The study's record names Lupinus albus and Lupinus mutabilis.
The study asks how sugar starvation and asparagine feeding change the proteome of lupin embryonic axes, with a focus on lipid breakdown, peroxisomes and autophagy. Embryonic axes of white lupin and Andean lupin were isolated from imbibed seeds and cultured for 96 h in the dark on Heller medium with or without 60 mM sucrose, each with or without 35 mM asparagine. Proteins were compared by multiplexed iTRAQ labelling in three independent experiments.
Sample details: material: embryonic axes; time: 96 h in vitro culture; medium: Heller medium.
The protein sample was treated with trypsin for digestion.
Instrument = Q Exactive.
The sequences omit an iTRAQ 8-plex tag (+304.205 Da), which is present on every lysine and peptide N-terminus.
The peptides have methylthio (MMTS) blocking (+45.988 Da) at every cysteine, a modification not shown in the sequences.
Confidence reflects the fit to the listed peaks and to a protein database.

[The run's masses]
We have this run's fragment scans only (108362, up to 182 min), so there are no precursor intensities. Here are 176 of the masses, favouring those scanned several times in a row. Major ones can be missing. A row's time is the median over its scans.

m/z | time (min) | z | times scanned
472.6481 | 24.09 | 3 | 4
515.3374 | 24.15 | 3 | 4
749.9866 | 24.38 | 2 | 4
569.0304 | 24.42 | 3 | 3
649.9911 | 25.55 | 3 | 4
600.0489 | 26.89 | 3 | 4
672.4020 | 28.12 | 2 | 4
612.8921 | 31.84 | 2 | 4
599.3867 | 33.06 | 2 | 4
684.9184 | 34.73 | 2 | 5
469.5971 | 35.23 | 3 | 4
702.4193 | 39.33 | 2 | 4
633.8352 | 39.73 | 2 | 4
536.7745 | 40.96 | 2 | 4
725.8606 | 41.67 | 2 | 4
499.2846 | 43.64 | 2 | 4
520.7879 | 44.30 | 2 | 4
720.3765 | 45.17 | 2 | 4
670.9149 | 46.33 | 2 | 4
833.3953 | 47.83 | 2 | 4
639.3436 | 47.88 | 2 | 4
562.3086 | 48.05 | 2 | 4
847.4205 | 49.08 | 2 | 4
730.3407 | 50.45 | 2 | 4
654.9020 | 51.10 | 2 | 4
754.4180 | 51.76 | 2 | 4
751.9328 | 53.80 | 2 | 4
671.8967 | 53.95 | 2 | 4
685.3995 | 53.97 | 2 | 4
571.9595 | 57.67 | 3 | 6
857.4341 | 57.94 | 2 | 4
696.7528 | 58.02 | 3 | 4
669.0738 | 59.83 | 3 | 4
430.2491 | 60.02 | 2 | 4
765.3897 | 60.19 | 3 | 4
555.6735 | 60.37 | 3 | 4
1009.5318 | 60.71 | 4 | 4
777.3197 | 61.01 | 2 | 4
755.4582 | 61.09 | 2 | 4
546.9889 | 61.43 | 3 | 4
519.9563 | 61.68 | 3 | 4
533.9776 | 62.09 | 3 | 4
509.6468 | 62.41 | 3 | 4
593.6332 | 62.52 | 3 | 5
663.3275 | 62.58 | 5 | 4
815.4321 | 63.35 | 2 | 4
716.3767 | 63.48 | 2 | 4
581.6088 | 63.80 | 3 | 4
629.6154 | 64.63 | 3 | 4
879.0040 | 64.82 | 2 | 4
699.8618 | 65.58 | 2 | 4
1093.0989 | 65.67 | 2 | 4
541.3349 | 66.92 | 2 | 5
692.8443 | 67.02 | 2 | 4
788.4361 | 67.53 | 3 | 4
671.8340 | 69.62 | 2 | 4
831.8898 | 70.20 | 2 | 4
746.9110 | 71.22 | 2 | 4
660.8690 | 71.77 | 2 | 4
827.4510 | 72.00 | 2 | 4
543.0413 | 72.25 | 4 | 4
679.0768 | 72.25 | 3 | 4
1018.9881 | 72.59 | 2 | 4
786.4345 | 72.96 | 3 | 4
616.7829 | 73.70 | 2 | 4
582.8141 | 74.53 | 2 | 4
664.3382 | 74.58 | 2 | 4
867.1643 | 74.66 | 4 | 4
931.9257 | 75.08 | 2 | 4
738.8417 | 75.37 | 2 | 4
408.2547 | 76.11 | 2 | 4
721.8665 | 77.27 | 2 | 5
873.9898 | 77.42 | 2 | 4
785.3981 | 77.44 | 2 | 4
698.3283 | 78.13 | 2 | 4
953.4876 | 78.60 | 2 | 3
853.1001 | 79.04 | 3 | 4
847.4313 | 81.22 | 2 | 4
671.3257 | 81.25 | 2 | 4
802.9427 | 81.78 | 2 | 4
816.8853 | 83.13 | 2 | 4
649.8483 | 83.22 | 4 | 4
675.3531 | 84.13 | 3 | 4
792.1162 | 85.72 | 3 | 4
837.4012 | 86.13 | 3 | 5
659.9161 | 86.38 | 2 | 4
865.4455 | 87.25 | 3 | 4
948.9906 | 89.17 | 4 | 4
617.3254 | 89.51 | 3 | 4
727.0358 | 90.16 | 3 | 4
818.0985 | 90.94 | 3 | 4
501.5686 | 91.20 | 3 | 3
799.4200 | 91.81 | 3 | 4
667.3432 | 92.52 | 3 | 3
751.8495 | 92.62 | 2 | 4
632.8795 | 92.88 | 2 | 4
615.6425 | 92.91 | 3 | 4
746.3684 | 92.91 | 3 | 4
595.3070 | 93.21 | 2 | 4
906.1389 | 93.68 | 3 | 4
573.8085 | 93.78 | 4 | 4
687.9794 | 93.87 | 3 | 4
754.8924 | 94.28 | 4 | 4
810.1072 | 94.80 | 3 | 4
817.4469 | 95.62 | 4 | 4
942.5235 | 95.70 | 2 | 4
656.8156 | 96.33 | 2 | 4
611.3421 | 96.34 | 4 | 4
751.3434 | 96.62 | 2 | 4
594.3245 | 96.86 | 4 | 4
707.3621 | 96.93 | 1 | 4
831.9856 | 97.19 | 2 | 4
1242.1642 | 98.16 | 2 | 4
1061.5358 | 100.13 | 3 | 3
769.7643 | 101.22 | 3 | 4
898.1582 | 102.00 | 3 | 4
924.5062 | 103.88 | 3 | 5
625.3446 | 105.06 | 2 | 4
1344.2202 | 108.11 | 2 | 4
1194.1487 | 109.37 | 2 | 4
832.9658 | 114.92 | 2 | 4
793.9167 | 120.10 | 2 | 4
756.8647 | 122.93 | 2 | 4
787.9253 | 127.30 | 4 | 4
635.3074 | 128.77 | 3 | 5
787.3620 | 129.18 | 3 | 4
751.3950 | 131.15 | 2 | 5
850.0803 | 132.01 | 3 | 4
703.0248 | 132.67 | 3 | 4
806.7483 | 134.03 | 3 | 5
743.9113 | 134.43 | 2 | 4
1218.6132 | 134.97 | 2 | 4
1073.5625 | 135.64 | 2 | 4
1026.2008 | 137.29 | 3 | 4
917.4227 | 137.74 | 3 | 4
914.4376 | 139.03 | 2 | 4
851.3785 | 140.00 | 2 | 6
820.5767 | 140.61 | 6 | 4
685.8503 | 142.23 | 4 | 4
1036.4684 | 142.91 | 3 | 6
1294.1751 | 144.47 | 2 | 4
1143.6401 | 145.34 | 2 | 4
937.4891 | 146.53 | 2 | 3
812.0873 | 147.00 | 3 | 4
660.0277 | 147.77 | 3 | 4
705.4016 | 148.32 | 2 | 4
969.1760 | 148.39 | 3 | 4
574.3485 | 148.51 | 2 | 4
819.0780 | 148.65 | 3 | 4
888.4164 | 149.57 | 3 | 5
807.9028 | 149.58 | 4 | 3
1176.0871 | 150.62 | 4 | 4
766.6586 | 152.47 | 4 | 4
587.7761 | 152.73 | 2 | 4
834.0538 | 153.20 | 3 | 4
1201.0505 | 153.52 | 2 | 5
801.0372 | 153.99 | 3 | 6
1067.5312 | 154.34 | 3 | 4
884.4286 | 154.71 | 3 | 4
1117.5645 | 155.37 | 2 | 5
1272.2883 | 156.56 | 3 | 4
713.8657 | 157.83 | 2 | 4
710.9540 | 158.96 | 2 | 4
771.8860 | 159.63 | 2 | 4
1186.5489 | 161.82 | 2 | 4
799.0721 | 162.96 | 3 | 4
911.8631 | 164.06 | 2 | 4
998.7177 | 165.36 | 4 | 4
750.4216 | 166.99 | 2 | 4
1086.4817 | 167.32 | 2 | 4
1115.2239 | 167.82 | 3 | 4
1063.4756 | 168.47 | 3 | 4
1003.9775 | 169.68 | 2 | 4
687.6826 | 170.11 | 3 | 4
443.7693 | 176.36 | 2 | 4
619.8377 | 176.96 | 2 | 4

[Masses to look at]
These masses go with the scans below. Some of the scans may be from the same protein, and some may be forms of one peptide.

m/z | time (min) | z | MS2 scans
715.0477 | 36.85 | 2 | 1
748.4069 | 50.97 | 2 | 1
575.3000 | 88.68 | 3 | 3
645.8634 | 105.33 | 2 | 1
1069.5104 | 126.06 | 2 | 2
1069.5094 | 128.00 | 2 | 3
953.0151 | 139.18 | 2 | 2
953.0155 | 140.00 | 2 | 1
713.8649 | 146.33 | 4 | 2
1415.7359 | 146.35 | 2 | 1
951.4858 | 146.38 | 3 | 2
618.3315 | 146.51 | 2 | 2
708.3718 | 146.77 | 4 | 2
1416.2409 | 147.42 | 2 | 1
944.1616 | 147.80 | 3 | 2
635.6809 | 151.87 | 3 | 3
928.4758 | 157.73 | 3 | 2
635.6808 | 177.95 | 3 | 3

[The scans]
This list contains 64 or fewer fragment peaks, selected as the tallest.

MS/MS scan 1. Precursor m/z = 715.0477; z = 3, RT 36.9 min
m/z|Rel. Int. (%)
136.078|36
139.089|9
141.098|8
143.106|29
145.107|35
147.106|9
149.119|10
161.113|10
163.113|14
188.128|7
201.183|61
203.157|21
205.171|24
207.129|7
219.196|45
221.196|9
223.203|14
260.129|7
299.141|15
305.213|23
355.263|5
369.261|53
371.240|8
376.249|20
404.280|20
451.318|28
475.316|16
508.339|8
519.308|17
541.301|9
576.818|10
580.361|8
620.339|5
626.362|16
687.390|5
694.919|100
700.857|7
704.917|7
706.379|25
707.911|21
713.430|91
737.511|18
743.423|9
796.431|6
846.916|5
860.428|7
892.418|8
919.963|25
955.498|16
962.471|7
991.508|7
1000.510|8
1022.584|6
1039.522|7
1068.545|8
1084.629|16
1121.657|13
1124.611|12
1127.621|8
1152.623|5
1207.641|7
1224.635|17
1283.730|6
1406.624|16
Possible identities: {"KPTSNDCYEK": "firm"}
Protein: Putative S-adenosyl-L-methionine-dependent methyltransferase (Lalb_Chr11g0068571, A0A6A5P8C6, Lupinus albus)
Assignments:
y1+ 451.318
y2+ 580.361
y3+ 743.423
y4+ 892.418
y9+ 1406.624
b1+ 737.511
b1++ 369.261
b6++ 626.362
b7++ 700.857
b9++ 846.916
imm Y 136.078
tag ion 305.213

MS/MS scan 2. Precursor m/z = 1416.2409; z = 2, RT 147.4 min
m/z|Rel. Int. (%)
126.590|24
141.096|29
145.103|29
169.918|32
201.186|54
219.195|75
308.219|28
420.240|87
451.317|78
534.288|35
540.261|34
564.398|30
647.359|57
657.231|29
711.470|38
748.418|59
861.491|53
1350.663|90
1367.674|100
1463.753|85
Possible identities: {"DNLTLWTSDIPEEGEDFLK via the M+1 peak": "firm"}
Protein: a variant or close relative of Putative 14-3-3 protein (Lalb_Chr01g0005981, A0A6A4R5N4, Lupinus albus)
Assignments:
y1+ 451.317
y2+ 564.398
y3+ 711.470
y9+ 1367.674
b1+ 420.240
b2+ 534.288
b3+ 647.359
b4+ 748.418
b5+ 861.491
b9+ 1350.663
b10+ 1463.753
internal PEEGED 657.231

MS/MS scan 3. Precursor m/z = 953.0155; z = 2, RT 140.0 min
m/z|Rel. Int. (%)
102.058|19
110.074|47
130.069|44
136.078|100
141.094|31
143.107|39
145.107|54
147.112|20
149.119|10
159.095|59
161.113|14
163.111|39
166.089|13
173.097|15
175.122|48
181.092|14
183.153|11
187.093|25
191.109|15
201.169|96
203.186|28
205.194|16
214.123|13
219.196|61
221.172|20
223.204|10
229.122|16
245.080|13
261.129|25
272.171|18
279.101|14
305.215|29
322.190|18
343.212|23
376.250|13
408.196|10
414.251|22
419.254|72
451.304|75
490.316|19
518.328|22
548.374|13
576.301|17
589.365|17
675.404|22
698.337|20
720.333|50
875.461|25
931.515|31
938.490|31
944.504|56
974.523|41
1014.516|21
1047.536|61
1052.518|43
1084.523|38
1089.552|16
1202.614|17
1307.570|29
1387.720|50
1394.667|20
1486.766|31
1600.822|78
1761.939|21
Possible identities: {"NVANLDVELTVEER": "firm"}
Protein: Putative 14-3-3 protein (Lalb_Chr01g0005981, A0A6A4R5N4, Lupinus albus)
Assignments:
y1+ 175.122
y7+ 875.461
y8+ 974.523
y9+ 1089.552
y10+ 1202.614
y12+ 1387.720
y13+ 1486.766
b1+ 419.254
b2+ 518.328
b3+ 589.365
b6+ 931.515
precursor-NH3++ 944.504
tag ion 305.215

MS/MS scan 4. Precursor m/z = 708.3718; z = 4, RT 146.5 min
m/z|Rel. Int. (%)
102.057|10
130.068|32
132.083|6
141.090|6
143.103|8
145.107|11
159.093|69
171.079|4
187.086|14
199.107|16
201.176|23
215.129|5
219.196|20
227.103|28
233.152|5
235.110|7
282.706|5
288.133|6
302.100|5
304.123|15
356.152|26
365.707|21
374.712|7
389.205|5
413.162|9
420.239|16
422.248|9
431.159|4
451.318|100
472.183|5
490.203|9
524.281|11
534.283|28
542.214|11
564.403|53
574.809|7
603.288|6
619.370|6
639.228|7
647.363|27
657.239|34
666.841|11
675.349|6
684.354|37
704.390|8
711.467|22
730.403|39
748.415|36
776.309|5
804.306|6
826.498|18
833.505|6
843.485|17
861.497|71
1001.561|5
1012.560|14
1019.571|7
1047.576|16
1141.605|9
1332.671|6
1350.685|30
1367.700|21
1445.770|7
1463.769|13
Possible identities: {"DNLTLWTSDIPEEGEDFLK": "firm"}
Protein: a variant or close relative of Putative 14-3-3 protein (Lalb_Chr01g0005981, A0A6A4R5N4, Lupinus albus)
Assignments:
y1+ 451.318
y2+ 564.403
y2++ 282.706
y3+ 711.467
y4+ 826.498
y6+ 1012.560
y7+ 1141.605
y9+ 1367.700
y9++ 684.354
b1+ 420.239
b2+ 534.283
b3+ 647.363
b4+ 748.415
b5+ 861.497
b6+ 1047.576
b9+ 1350.685
b10+ 1463.769
y9-H2O++ 675.349
b4-H2O+ 730.403
b5-H2O+ 843.485
b9-H2O+ 1332.671
b10-H2O+ 1445.770
a3+ 619.370
a5+ 833.505
internal PE-CO 199.107
internal PE 227.103
internal WT 288.133
internal GED 302.100
internal PEEGED 657.239
imm W 159.093

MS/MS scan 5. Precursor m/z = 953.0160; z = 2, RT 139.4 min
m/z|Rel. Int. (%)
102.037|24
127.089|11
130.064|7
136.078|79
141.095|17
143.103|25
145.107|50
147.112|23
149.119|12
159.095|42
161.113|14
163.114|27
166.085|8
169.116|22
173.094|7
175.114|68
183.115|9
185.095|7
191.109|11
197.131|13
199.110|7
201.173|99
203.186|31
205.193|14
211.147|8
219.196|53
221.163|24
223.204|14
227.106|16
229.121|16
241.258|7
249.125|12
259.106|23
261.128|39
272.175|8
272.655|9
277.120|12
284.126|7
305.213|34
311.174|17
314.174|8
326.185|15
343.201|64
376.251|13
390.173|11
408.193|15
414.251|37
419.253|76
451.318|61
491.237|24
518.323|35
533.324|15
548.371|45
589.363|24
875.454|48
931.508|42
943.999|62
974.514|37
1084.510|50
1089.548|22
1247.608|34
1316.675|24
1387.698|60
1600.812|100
Same precursor as scan 3. Recurring here: scan 3's b1+, b2+, b3+, b6+, y7+, y8+, y9+ and y12+.
Possible identities: {"NVANLDVELTVEER": "good"}
Protein: Putative 14-3-3 protein (Lalb_Chr01g0005981, A0A6A4R5N4, Lupinus albus)
Assignments:
y7+ 875.454
y8+ 974.514
y9+ 1089.548
y11+ 1316.675
y12+ 1387.698
b1+ 419.253
b2+ 518.323
b3+ 589.363
b6+ 931.508
precursor-H2O++ 943.999
tag ion 305.213

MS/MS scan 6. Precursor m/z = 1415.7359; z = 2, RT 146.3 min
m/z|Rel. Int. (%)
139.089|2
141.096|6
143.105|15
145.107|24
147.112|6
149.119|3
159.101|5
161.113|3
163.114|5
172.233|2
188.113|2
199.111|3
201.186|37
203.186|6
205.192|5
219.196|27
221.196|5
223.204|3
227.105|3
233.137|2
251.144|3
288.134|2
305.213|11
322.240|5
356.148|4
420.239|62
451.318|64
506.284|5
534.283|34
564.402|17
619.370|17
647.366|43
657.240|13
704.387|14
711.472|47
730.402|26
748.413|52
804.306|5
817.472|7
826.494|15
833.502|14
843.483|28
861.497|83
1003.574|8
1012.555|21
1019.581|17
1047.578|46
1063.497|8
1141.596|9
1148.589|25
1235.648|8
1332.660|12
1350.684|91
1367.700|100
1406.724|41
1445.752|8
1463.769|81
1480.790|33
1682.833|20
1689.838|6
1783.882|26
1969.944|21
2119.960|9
The same neutral mass as scan 4, in a different charge state and at about the same time. The peaks in common include that scan's b10+, y1+, y2+, y3+, y4+, y6+, y7+ and y9+.
Possible identities: {"DNLTLWTSDIPEEGEDFLK": "firm"}
Protein: a variant or close relative of Putative 14-3-3 protein (Lalb_Chr01g0005981, A0A6A4R5N4, Lupinus albus)
Assignments:
y1+ 451.318
y2+ 564.402
y3+ 711.472
y4+ 826.494
y6+ 1012.555
y7+ 1141.596
y9+ 1367.700
y10+ 1480.790
y12+ 1682.833
y13+ 1783.882
y14+ 1969.944
b1+ 420.239
b2+ 534.283
b3+ 647.366
b4+ 748.413
b5+ 861.497
b6+ 1047.578
b8+ 1235.648
b9+ 1350.684
b10+ 1463.769
b12+ 1689.838
b16+ 2119.960
b4-H2O+ 730.402
b5-H2O+ 843.483
b9-H2O+ 1332.660
b10-H2O+ 1445.752
a2+ 506.284
a3+ 619.370
a5+ 833.502
a6+ 1019.581
precursor-H2O++ 1406.724
internal WT 288.134
internal PEE 356.148
internal PEEGED 657.240
tag ion 305.213

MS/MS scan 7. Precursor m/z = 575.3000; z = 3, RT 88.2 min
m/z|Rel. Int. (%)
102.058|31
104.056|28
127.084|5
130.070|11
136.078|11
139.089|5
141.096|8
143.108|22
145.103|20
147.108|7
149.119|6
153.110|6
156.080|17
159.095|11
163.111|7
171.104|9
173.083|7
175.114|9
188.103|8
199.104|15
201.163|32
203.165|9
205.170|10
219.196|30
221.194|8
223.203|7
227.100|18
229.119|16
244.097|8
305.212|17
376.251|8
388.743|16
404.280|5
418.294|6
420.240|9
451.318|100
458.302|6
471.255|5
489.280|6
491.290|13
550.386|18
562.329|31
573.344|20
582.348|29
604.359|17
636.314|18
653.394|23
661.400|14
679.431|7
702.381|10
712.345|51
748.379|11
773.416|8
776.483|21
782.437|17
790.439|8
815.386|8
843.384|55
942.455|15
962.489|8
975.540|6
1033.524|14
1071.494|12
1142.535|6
Possible identities: {"YDEMVEAMK": "firm"}
Protein: Putative 14-3-3 protein (Lalb_Chr01g0005981, A0A6A4R5N4, Lupinus albus)
Assignments:
y1+ 451.318
y3+ 653.394
y4+ 782.437
b3+ 712.345
b4+ 843.384
b5+ 942.455
b6+ 1071.494
b7+ 1142.535
a4+ 815.386
tag ion 305.212

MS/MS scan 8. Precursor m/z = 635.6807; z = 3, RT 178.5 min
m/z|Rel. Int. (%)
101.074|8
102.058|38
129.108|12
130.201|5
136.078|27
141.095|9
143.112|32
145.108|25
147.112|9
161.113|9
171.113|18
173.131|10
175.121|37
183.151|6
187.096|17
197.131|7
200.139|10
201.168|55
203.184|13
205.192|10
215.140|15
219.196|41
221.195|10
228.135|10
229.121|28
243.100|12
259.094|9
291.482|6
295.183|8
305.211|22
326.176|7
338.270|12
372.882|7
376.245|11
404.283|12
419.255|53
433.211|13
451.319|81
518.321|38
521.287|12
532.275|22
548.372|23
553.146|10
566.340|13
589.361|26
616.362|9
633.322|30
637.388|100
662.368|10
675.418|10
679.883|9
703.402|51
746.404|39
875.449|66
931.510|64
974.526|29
The same neutral mass as scan 5, at another charge, but 39 min later. The peaks in common include that scan's b1+, b2+, b3+, b6+, y7+ and y8+.
Possible identities: {"NVANLDVELTVEER": "firm"}
Protein: Putative 14-3-3 protein (Lalb_Chr01g0005981, A0A6A4R5N4, Lupinus albus)
Assignments:
y1+ 175.121
y3+ 433.211
y4+ 532.275
y5+ 633.322
y6+ 746.404
y7+ 875.449
y8+ 974.526
b1+ 419.255
b2+ 518.321
b3+ 589.361
b4+ 703.402
b6+ 931.510
tag ion 305.211

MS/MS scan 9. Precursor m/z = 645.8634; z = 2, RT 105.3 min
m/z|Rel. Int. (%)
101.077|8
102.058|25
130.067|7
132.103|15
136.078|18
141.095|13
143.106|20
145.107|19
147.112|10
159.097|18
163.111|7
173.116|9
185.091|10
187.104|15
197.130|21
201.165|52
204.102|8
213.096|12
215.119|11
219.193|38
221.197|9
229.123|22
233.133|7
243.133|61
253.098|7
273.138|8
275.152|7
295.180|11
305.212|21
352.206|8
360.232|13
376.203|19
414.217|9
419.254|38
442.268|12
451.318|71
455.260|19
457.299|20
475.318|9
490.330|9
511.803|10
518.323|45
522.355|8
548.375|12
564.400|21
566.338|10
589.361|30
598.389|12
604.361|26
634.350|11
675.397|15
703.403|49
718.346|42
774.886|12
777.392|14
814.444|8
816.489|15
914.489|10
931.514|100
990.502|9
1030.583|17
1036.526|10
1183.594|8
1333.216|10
Against scan 3, this peptide measures about 614.30 Da lighter. Shared peaks include that scan's b1+, b2+, b3+ and b6+.
Possible identities: {"NVANLDVEL": "firm"}
Protein: Putative 14-3-3 protein (Lalb_Chr01g0005981, A0A6A4R5N4, Lupinus albus)
Assignments:
y1+ 132.103
b1+ 419.254
b2+ 518.323
b3+ 589.361
b4+ 703.403
b5+ 816.489
b6+ 931.514
b7+ 1030.583
y2-H2O+ 243.133
b6-NH3+ 914.489
a2+ 490.330
tag ion 305.212

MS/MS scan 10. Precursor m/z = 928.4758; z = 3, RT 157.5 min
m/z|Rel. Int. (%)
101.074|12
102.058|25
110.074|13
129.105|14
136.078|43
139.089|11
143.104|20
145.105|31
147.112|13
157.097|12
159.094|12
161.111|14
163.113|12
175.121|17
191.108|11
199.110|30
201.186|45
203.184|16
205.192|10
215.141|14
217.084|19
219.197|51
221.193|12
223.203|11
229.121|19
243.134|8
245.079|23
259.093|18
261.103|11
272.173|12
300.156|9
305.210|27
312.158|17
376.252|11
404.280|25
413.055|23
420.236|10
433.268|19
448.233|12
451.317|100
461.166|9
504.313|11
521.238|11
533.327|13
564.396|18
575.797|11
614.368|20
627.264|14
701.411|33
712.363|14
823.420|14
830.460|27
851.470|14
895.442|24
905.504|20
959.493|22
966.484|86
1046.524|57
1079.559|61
Possible identities: {"QAFDEAISELDTLSEESYK": "firm"}
Protein: Putative 14-3-3 protein (Lalb_Chr01g0005981, A0A6A4R5N4, Lupinus albus)
Assignments:
y1+ 451.317
y3+ 701.411
y4+ 830.460
y5+ 959.493
y6+ 1046.524
b1+ 433.268
b2+ 504.313
b5+ 895.442
b6+ 966.484
b7+ 1079.559
imm Y 136.078
tag ion 305.210

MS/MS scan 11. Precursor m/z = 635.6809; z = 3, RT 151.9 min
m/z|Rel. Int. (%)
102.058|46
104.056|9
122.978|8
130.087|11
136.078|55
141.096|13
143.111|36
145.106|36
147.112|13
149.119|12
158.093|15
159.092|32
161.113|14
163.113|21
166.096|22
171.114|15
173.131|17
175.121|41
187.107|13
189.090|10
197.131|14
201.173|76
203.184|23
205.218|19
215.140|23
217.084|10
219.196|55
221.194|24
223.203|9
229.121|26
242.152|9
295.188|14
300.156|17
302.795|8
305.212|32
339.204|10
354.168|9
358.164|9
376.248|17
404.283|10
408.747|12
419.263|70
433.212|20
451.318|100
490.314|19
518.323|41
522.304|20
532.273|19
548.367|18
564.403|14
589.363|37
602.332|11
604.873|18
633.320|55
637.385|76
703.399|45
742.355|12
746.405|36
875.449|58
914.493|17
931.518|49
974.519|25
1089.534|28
The same precursor as scan 8, but 27 min earlier. The peaks in common include scan 8's b6+, y1+, y3+, y4+, y5+, y6+, y7+ and y8+.
Possible identities: {"NVANLDVELTVEER": "firm"}
Protein: Putative 14-3-3 protein (Lalb_Chr01g0005981, A0A6A4R5N4, Lupinus albus)
Assignments:
y1+ 175.121
y3+ 433.212
y4+ 532.273
y5+ 633.320
y6+ 746.405
y7+ 875.449
y8+ 974.519
y9+ 1089.534
b1+ 419.263
b2+ 518.323
b3+ 589.363
b4+ 703.399
b6+ 931.518
y1-NH3+ 158.093
b6-NH3+ 914.493
internal VEE 358.164
tag ion 305.212

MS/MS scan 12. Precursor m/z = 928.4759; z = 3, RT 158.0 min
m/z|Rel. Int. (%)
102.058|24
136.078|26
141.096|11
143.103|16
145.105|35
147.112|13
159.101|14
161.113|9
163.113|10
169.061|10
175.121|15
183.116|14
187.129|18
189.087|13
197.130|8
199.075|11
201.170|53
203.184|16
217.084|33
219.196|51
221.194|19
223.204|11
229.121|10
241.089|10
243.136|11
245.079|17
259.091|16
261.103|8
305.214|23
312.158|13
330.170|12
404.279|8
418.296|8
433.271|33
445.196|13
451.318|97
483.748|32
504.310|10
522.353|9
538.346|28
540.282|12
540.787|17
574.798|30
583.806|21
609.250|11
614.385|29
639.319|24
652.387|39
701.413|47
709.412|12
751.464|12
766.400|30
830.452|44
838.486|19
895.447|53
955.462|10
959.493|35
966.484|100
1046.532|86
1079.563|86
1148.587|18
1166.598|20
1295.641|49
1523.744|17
Same precursor as scan 10. Shared peaks include scan 10's b5+, b6+, b7+, y1+, y3+, y4+, y5+ and y6+.
Possible identities: {"QAFDEAISELDTLSEESYK": "firm"}
Protein: Putative 14-3-3 protein (Lalb_Chr01g0005981, A0A6A4R5N4, Lupinus albus)
Assignments:
y1+ 451.318
y2+ 614.385
y3+ 701.413
y4+ 830.452
y5+ 959.493
y6+ 1046.532
b1+ 433.271
b2+ 504.310
b4+ 766.400
b5+ 895.447
b6+ 966.484
b7+ 1079.563
b8+ 1166.598
b9+ 1295.641
b11+ 1523.744
b8-H2O+ 1148.587
internal EL 243.136
internal EE 259.091
internal SELD 445.196
imm Y 136.078
tag ion 305.214

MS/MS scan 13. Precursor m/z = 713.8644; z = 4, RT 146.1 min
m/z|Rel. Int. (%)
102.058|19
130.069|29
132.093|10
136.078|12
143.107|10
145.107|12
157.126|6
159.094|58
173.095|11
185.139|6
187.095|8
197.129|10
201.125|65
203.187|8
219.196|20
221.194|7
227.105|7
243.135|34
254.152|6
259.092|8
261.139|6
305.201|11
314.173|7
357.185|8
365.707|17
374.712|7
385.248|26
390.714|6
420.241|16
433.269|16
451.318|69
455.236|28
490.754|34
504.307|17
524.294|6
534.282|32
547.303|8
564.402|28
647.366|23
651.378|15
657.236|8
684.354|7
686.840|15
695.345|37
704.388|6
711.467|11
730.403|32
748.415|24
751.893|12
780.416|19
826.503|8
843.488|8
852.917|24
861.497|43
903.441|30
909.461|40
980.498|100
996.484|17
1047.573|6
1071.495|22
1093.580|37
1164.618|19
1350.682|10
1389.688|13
Relative to scan 4, the neutral mass is about 21.97 Da heavier. Recurring here: that scan's b4+, b5+, b6+, b9+, y1+, y2+, y3+ and y4+. Moved by the same mass, divided by the ion's charge: scan 4's y9+ to 1389.688, y9++ to 695.345.
Possible identities: {"DNLTLWTSDIPEEGEDFLK with a sodium ion in place of a proton (+21.982 Da) (unlocalised)": "good"}
Protein: a variant or close relative of Putative 14-3-3 protein (Lalb_Chr01g0005981, A0A6A4R5N4, Lupinus albus)
Assignments:
y1+ 451.318
y2+ 564.402
y3+ 711.467
y4+ 826.503
y9+ 1389.688
y9++ 695.345
y10++ 751.893
y12++ 852.917
y13++ 903.441
y14++ 996.484
b1+ 420.241
b2+ 534.282
b3+ 647.366
b4+ 748.415
b5+ 861.497
b6+ 1047.573
b9+ 1350.682
y9-NH3++ 686.840
b4-H2O+ 730.403
b5-H2O+ 843.488
imm W 159.094

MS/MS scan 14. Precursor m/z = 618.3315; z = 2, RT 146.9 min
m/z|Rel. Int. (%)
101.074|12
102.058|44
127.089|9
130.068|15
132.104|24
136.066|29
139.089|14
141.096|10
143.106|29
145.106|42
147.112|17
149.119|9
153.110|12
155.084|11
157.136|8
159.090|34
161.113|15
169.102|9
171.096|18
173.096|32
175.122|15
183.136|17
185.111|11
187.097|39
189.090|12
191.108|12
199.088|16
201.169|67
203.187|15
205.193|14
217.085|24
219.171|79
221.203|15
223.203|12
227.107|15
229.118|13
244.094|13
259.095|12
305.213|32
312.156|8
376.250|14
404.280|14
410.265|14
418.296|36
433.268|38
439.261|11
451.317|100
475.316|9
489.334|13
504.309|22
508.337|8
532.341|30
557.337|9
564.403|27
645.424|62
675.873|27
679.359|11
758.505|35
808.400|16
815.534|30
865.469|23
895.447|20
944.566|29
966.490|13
Possible identities: not identified

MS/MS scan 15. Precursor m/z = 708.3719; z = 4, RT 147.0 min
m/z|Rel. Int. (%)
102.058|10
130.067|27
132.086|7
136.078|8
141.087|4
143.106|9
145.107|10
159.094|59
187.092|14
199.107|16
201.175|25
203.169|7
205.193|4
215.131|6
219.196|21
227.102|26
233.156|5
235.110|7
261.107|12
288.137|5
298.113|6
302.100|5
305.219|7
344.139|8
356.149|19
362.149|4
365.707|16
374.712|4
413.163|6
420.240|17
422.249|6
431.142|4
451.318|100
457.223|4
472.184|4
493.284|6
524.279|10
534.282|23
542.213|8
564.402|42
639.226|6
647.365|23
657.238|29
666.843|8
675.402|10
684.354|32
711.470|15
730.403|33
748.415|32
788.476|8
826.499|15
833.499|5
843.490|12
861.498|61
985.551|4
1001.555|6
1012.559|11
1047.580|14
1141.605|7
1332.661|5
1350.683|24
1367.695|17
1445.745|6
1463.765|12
The same precursor as scan 4. Shared peaks include scan 4's y1+, y2+, y3+, y4+, y6+, y7+, y9+ and y9++.
Possible identities: {"DNLTLWTSDIPEEGEDFLK": "firm"}
Protein: a variant or close relative of Putative 14-3-3 protein (Lalb_Chr01g0005981, A0A6A4R5N4, Lupinus albus)
Assignments:
y1+ 451.318
y2+ 564.402
y3+ 711.470
y4+ 826.499
y6+ 1012.559
y7+ 1141.605
y9+ 1367.695
y9++ 684.354
b1+ 420.240
b2+ 534.282
b3+ 647.365
b4+ 748.415
b5+ 861.498
b6+ 1047.580
b9+ 1350.683
b10+ 1463.765
b4-H2O+ 730.403
b5-H2O+ 843.490
b10-H2O+ 1445.745
a5+ 833.499
internal PE-CO 199.107
internal PE 227.102
internal GED 302.100
internal EGED 431.142
internal PEEGED 657.238
imm W 159.094

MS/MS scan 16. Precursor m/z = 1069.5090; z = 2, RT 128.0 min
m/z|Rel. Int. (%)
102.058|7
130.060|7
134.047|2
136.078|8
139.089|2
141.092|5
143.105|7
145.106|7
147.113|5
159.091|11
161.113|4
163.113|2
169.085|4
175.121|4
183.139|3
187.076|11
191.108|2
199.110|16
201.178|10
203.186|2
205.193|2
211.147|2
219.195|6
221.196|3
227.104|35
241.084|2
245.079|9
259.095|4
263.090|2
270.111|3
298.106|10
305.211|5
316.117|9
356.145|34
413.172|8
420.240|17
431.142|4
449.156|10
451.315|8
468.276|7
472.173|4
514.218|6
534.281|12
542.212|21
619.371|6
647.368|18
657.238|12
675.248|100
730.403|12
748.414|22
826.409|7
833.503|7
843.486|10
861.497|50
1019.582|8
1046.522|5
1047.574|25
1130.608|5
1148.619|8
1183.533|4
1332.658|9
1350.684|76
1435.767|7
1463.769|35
Against scan 6, the neutral mass is about 692.45 Da lighter. The peaks in common include scan 6's b1+, b2+, b3+, b4+, b5+, b6+, b9+ and b10+. Shifted by that mass: scan 6's y9+ to 675.248 (y6+ here).
Possible identities: {"DNLTLWTSDIPEEGED": "firm"}
Protein: Putative 14-3-3 protein (Lalb_Chr01g0005981, A0A6A4R5N4, Lupinus albus)
Assignments:
y1+ 134.047
y2+ 263.090
y4+ 449.156
y6+ 675.248
b1+ 420.240
b2+ 534.281
b3+ 647.368
b4+ 748.414
b5+ 861.497
b6+ 1047.574
b7+ 1148.619
b9+ 1350.684
b10+ 1463.769
y2-H2O+ 245.079
y4-H2O+ 431.142
y6-H2O+ 657.238
b4-H2O+ 730.403
b5-H2O+ 843.486
b7-H2O+ 1130.608
b9-H2O+ 1332.658
a3+ 619.371
a5+ 833.503
a6+ 1019.582
a10+ 1435.767
internal PE 227.104
internal EEG-H2O 298.106
internal EEG 316.117
internal PEE 356.145
internal PEEGE 542.212
imm W 159.091
tag ion 305.211

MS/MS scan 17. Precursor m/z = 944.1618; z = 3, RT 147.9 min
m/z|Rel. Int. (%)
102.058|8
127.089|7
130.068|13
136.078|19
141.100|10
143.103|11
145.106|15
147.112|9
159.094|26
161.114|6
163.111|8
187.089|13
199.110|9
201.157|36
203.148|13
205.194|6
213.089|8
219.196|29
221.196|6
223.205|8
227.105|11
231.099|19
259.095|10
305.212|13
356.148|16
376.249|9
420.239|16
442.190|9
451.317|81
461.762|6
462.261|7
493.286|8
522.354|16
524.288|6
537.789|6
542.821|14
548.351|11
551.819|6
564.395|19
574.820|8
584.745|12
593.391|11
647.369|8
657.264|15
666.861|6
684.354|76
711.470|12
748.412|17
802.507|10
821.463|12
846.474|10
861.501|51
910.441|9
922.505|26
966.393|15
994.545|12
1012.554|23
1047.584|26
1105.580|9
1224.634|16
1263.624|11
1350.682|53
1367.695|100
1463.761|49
The same neutral mass as scan 15, at another charge. Recurring here: scan 15's b9+, b10+, y1+, y2+, y3+, y6+, y9+ and y9++.
Possible identities: {"DNLTLWTSDIPEEGEDFLK": "firm"}
Protein: a variant or close relative of Putative 14-3-3 protein (Lalb_Chr01g0005981, A0A6A4R5N4, Lupinus albus)
Assignments:
y1+ 451.317
y2+ 564.395
y3+ 711.470
y6+ 1012.554
y9+ 1367.695
y9++ 684.354
b1+ 420.239
b3+ 647.369
b4+ 748.412
b5+ 861.501
b6+ 1047.584
b9+ 1350.682
b10+ 1463.761
y6-H2O+ 994.545
internal PEE 356.148
imm W 159.094
tag ion 305.212

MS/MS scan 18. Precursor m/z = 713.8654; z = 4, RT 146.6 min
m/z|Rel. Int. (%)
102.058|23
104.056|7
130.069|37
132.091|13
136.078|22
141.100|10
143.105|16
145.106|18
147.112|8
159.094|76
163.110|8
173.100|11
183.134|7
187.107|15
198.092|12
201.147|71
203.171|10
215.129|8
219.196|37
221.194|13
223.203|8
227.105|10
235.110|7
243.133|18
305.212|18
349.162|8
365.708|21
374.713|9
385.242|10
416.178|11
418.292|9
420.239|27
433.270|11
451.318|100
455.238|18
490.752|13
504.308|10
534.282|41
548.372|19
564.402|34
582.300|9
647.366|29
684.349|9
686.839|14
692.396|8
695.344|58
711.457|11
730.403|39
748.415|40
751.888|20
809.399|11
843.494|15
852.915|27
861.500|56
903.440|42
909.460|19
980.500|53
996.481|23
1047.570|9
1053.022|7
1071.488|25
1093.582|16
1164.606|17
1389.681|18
The same precursor as scan 13. A modification may sit on another residue here, which would move the fragments between the two sites. Shared peaks include scan 13's y1+, y2+, y9+, y9++, y10++, y12++, y13++ and y14++.
Possible identities: {"DNLTLWTSDIPEEGEDFLK, carrying a sodium ion in place of a proton (+21.982 Da) at an undetermined site": "good"}
Protein: a variant or close relative of Putative 14-3-3 protein (Lalb_Chr01g0005981, A0A6A4R5N4, Lupinus albus)
Assignments:
y1+ 451.318
y2+ 564.402
y7++ 582.300
y9+ 1389.681
y9++ 695.344
y10++ 751.888
y11++ 809.399
y12++ 852.915
y13++ 903.440
y14++ 996.481
y15++ 1053.022
b1+ 420.239
b2+ 534.282
b3+ 647.366
b4+ 748.415
b5+ 861.500
b6+ 1047.570
b4-H2O+ 730.403
b5-H2O+ 843.494
internal PE 227.105
imm W 159.094
tag ion 305.212

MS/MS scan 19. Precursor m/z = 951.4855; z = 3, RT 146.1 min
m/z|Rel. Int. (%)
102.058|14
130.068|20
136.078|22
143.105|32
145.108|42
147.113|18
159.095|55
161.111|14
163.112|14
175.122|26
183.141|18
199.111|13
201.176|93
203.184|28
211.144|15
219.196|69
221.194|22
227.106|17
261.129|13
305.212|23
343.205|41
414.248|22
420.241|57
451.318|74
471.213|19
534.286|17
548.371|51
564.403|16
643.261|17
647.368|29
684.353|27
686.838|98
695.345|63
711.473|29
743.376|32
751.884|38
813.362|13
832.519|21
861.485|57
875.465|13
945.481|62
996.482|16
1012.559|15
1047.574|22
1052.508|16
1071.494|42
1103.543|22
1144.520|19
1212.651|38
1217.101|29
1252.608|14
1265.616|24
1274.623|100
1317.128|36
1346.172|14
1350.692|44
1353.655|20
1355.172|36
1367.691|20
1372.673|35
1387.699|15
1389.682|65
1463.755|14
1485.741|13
The same neutral mass as scan 18, at another charge and at about the same time. A modification may sit on another residue here, which would move the fragments between the two sites. The peaks in common include scan 18's b1+, b2+, b3+, b5+, b6+, y1+, y2+ and y14++.
Possible identities: {"DNLTLWTSDIPEEGEDFLK, carrying a sodium ion in place of a proton (+21.982 Da) at an undetermined site": "good"}
Protein: a variant or close relative of Putative 14-3-3 protein (Lalb_Chr01g0005981, A0A6A4R5N4, Lupinus albus)
Assignments:
y1+ 451.318
y2+ 564.403
y3+ 711.473
y6+ 1012.559
y9+ 1367.691
y9++ 684.353
y14++ 996.482
y16++ 1103.543
y18++ 1217.101
b1+ 420.241
b2+ 534.286
b3+ 647.368
b5+ 861.485
b6+ 1047.574
b9+ 1372.673
b10+ 1485.741
y9-NH3+ 1350.692
y10-NH3+ 1463.755
precursor-H2O+++ 945.481
tag ion 305.212

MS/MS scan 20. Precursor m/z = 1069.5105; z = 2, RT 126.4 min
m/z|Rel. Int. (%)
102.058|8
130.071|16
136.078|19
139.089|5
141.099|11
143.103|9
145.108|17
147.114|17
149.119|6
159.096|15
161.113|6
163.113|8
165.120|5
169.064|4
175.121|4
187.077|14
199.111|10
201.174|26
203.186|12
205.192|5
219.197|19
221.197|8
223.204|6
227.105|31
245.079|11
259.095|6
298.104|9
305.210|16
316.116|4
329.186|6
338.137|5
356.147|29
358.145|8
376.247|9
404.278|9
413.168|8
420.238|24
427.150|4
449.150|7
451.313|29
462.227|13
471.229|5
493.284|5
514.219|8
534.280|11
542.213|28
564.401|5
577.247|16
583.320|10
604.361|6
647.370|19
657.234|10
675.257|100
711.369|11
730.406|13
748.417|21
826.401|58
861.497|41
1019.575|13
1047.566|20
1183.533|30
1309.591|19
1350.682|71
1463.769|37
The same precursor as scan 16, but 2 min earlier. Shared peaks include that scan's b2+, b3+, b4+, b5+, b6+, b9+, b10+ and y4+.
Possible identities: {"DNLTLWTSDIPEEGED": "firm"}
Protein: Putative 14-3-3 protein (Lalb_Chr01g0005981, A0A6A4R5N4, Lupinus albus)
Assignments:
y4+ 449.150
b1+ 420.238
b2+ 534.280
b3+ 647.370
b4+ 748.417
b5+ 861.497
b6+ 1047.566
b9+ 1350.682
b10+ 1463.769
y2-H2O+ 245.079
y6-H2O+ 657.234
b4-H2O+ 730.406
a6+ 1019.575
internal PEE-H2O 338.137
internal PEE 356.147
internal PEEG 413.168
tag ion 305.210

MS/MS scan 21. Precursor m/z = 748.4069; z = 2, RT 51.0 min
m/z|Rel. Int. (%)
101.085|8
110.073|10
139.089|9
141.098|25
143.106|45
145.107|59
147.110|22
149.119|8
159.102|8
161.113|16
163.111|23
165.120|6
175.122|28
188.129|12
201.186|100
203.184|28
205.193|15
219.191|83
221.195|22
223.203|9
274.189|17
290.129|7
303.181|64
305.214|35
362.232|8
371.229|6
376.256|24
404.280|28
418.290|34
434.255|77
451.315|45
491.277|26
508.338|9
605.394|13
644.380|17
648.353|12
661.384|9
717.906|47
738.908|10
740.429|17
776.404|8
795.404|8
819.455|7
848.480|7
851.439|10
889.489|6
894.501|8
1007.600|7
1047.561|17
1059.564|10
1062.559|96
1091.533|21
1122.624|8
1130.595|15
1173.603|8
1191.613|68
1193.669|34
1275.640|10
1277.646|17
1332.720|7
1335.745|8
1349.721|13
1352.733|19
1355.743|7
Possible identities: {"EPAVFTGSEVR": "fair"}
Protein: mitochondrial processing peptidase (Lalb_Chr03g0041311, A0A6A4QV47, Lupinus albus), if the peptide is right
Assignments:
y1+ 175.122
y2+ 274.189
y7+ 795.404
y10+ 1062.559
b1+ 434.255
b5+ 848.480
tag ion 305.214

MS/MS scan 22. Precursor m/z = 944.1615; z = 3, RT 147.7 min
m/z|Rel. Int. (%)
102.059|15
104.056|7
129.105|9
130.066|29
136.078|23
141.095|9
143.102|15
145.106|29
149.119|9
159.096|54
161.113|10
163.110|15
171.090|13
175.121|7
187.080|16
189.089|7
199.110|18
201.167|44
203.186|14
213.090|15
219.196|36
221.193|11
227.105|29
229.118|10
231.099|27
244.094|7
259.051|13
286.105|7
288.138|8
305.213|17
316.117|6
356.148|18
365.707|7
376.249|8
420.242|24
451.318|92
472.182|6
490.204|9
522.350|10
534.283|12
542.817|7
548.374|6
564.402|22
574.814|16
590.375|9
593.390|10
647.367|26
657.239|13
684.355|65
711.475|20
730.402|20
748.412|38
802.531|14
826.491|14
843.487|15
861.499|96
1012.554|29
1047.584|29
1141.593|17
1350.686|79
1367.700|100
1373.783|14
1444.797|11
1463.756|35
Same precursor as scan 17 and at about the same time. Shared peaks include scan 17's b9+, b10+, y1+, y2+, y3+, y6+, y9+ and y9++.
Possible identities: {"DNLTLWTSDIPEEGEDFLK": "firm"}
Protein: a variant or close relative of Putative 14-3-3 protein (Lalb_Chr01g0005981, A0A6A4R5N4, Lupinus albus)
Assignments:
y1+ 451.318
y2+ 564.402
y3+ 711.475
y4+ 826.491
y6+ 1012.554
y7+ 1141.593
y9+ 1367.700
y9++ 684.355
b1+ 420.242
b2+ 534.283
b3+ 647.367
b4+ 748.412
b5+ 861.499
b6+ 1047.584
b9+ 1350.686
b10+ 1463.756
b4-H2O+ 730.402
b5-H2O+ 843.487
internal TS 189.089
internal PE-CO 199.110
internal PE 227.105
internal DI 229.118
internal PEE 356.148
internal PEEGED 657.239
tag ion 305.213

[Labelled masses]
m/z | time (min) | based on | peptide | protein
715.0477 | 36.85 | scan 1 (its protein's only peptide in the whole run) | KPTSNDCYEK | Putative S-adenosyl-L-methionine-dependent methyltransferase (A0A6A5P8C6) (rests on one peptide)
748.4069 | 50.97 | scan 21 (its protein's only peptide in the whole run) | EPAVFTGSEVR (uncertain) | mitochondrial processing peptidase (A0A6A4QV47), if the peptide is right (rests on one peptide)
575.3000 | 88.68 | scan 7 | YDEMVEAMK | Putative 14-3-3 protein (A0A6A4R5N4)
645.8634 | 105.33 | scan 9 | NVANLDVEL | Putative 14-3-3 protein (A0A6A4R5N4)
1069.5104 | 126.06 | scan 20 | DNLTLWTSDIPEEGED | Putative 14-3-3 protein (A0A6A4R5N4)
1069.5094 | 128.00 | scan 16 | DNLTLWTSDIPEEGED | Putative 14-3-3 protein (A0A6A4R5N4)
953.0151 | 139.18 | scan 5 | NVANLDVELTVEER | Putative 14-3-3 protein (A0A6A4R5N4)
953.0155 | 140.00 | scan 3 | NVANLDVELTVEER | Putative 14-3-3 protein (A0A6A4R5N4)
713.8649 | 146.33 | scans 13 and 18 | DNLTLWTSDIPEEGEDFLK + a sodium ion in place of a proton (+21.982 Da) (site open) | a variant or close relative of Putative 14-3-3 protein (A0A6A4R5N4)
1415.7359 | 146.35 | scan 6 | DNLTLWTSDIPEEGEDFLK | a variant or close relative of Putative 14-3-3 protein (A0A6A4R5N4)
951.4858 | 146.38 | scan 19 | DNLTLWTSDIPEEGEDFLK with a sodium ion in place of a proton (+21.982 Da) (unlocalised) | a variant or close relative of Putative 14-3-3 protein (A0A6A4R5N4)
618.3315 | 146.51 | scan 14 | unknown | -
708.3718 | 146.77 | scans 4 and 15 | DNLTLWTSDIPEEGEDFLK | a variant or close relative of Putative 14-3-3 protein (A0A6A4R5N4)
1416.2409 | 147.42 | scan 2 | DNLTLWTSDIPEEGEDFLK via the M+1 peak | a variant or close relative of Putative 14-3-3 protein (A0A6A4R5N4)
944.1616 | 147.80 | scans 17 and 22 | DNLTLWTSDIPEEGEDFLK | a variant or close relative of Putative 14-3-3 protein (A0A6A4R5N4)
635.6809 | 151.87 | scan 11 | NVANLDVELTVEER | Putative 14-3-3 protein (A0A6A4R5N4)
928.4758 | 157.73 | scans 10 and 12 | QAFDEAISELDTLSEESYK | Putative 14-3-3 protein (A0A6A4R5N4)
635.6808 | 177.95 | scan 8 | NVANLDVELTVEER | Putative 14-3-3 protein (A0A6A4R5N4)

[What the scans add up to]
- Scans 2, 3, 4, 5, 6, 7, 8, 9, 10, 11, 12, 13, 15, 16, 17, 18, 19, 20 and 22: 6 peptides of Putative 14-3-3 protein (Lalb_Chr01g0005981, A0A6A4R5N4, Lupinus albus) or of its close relatives.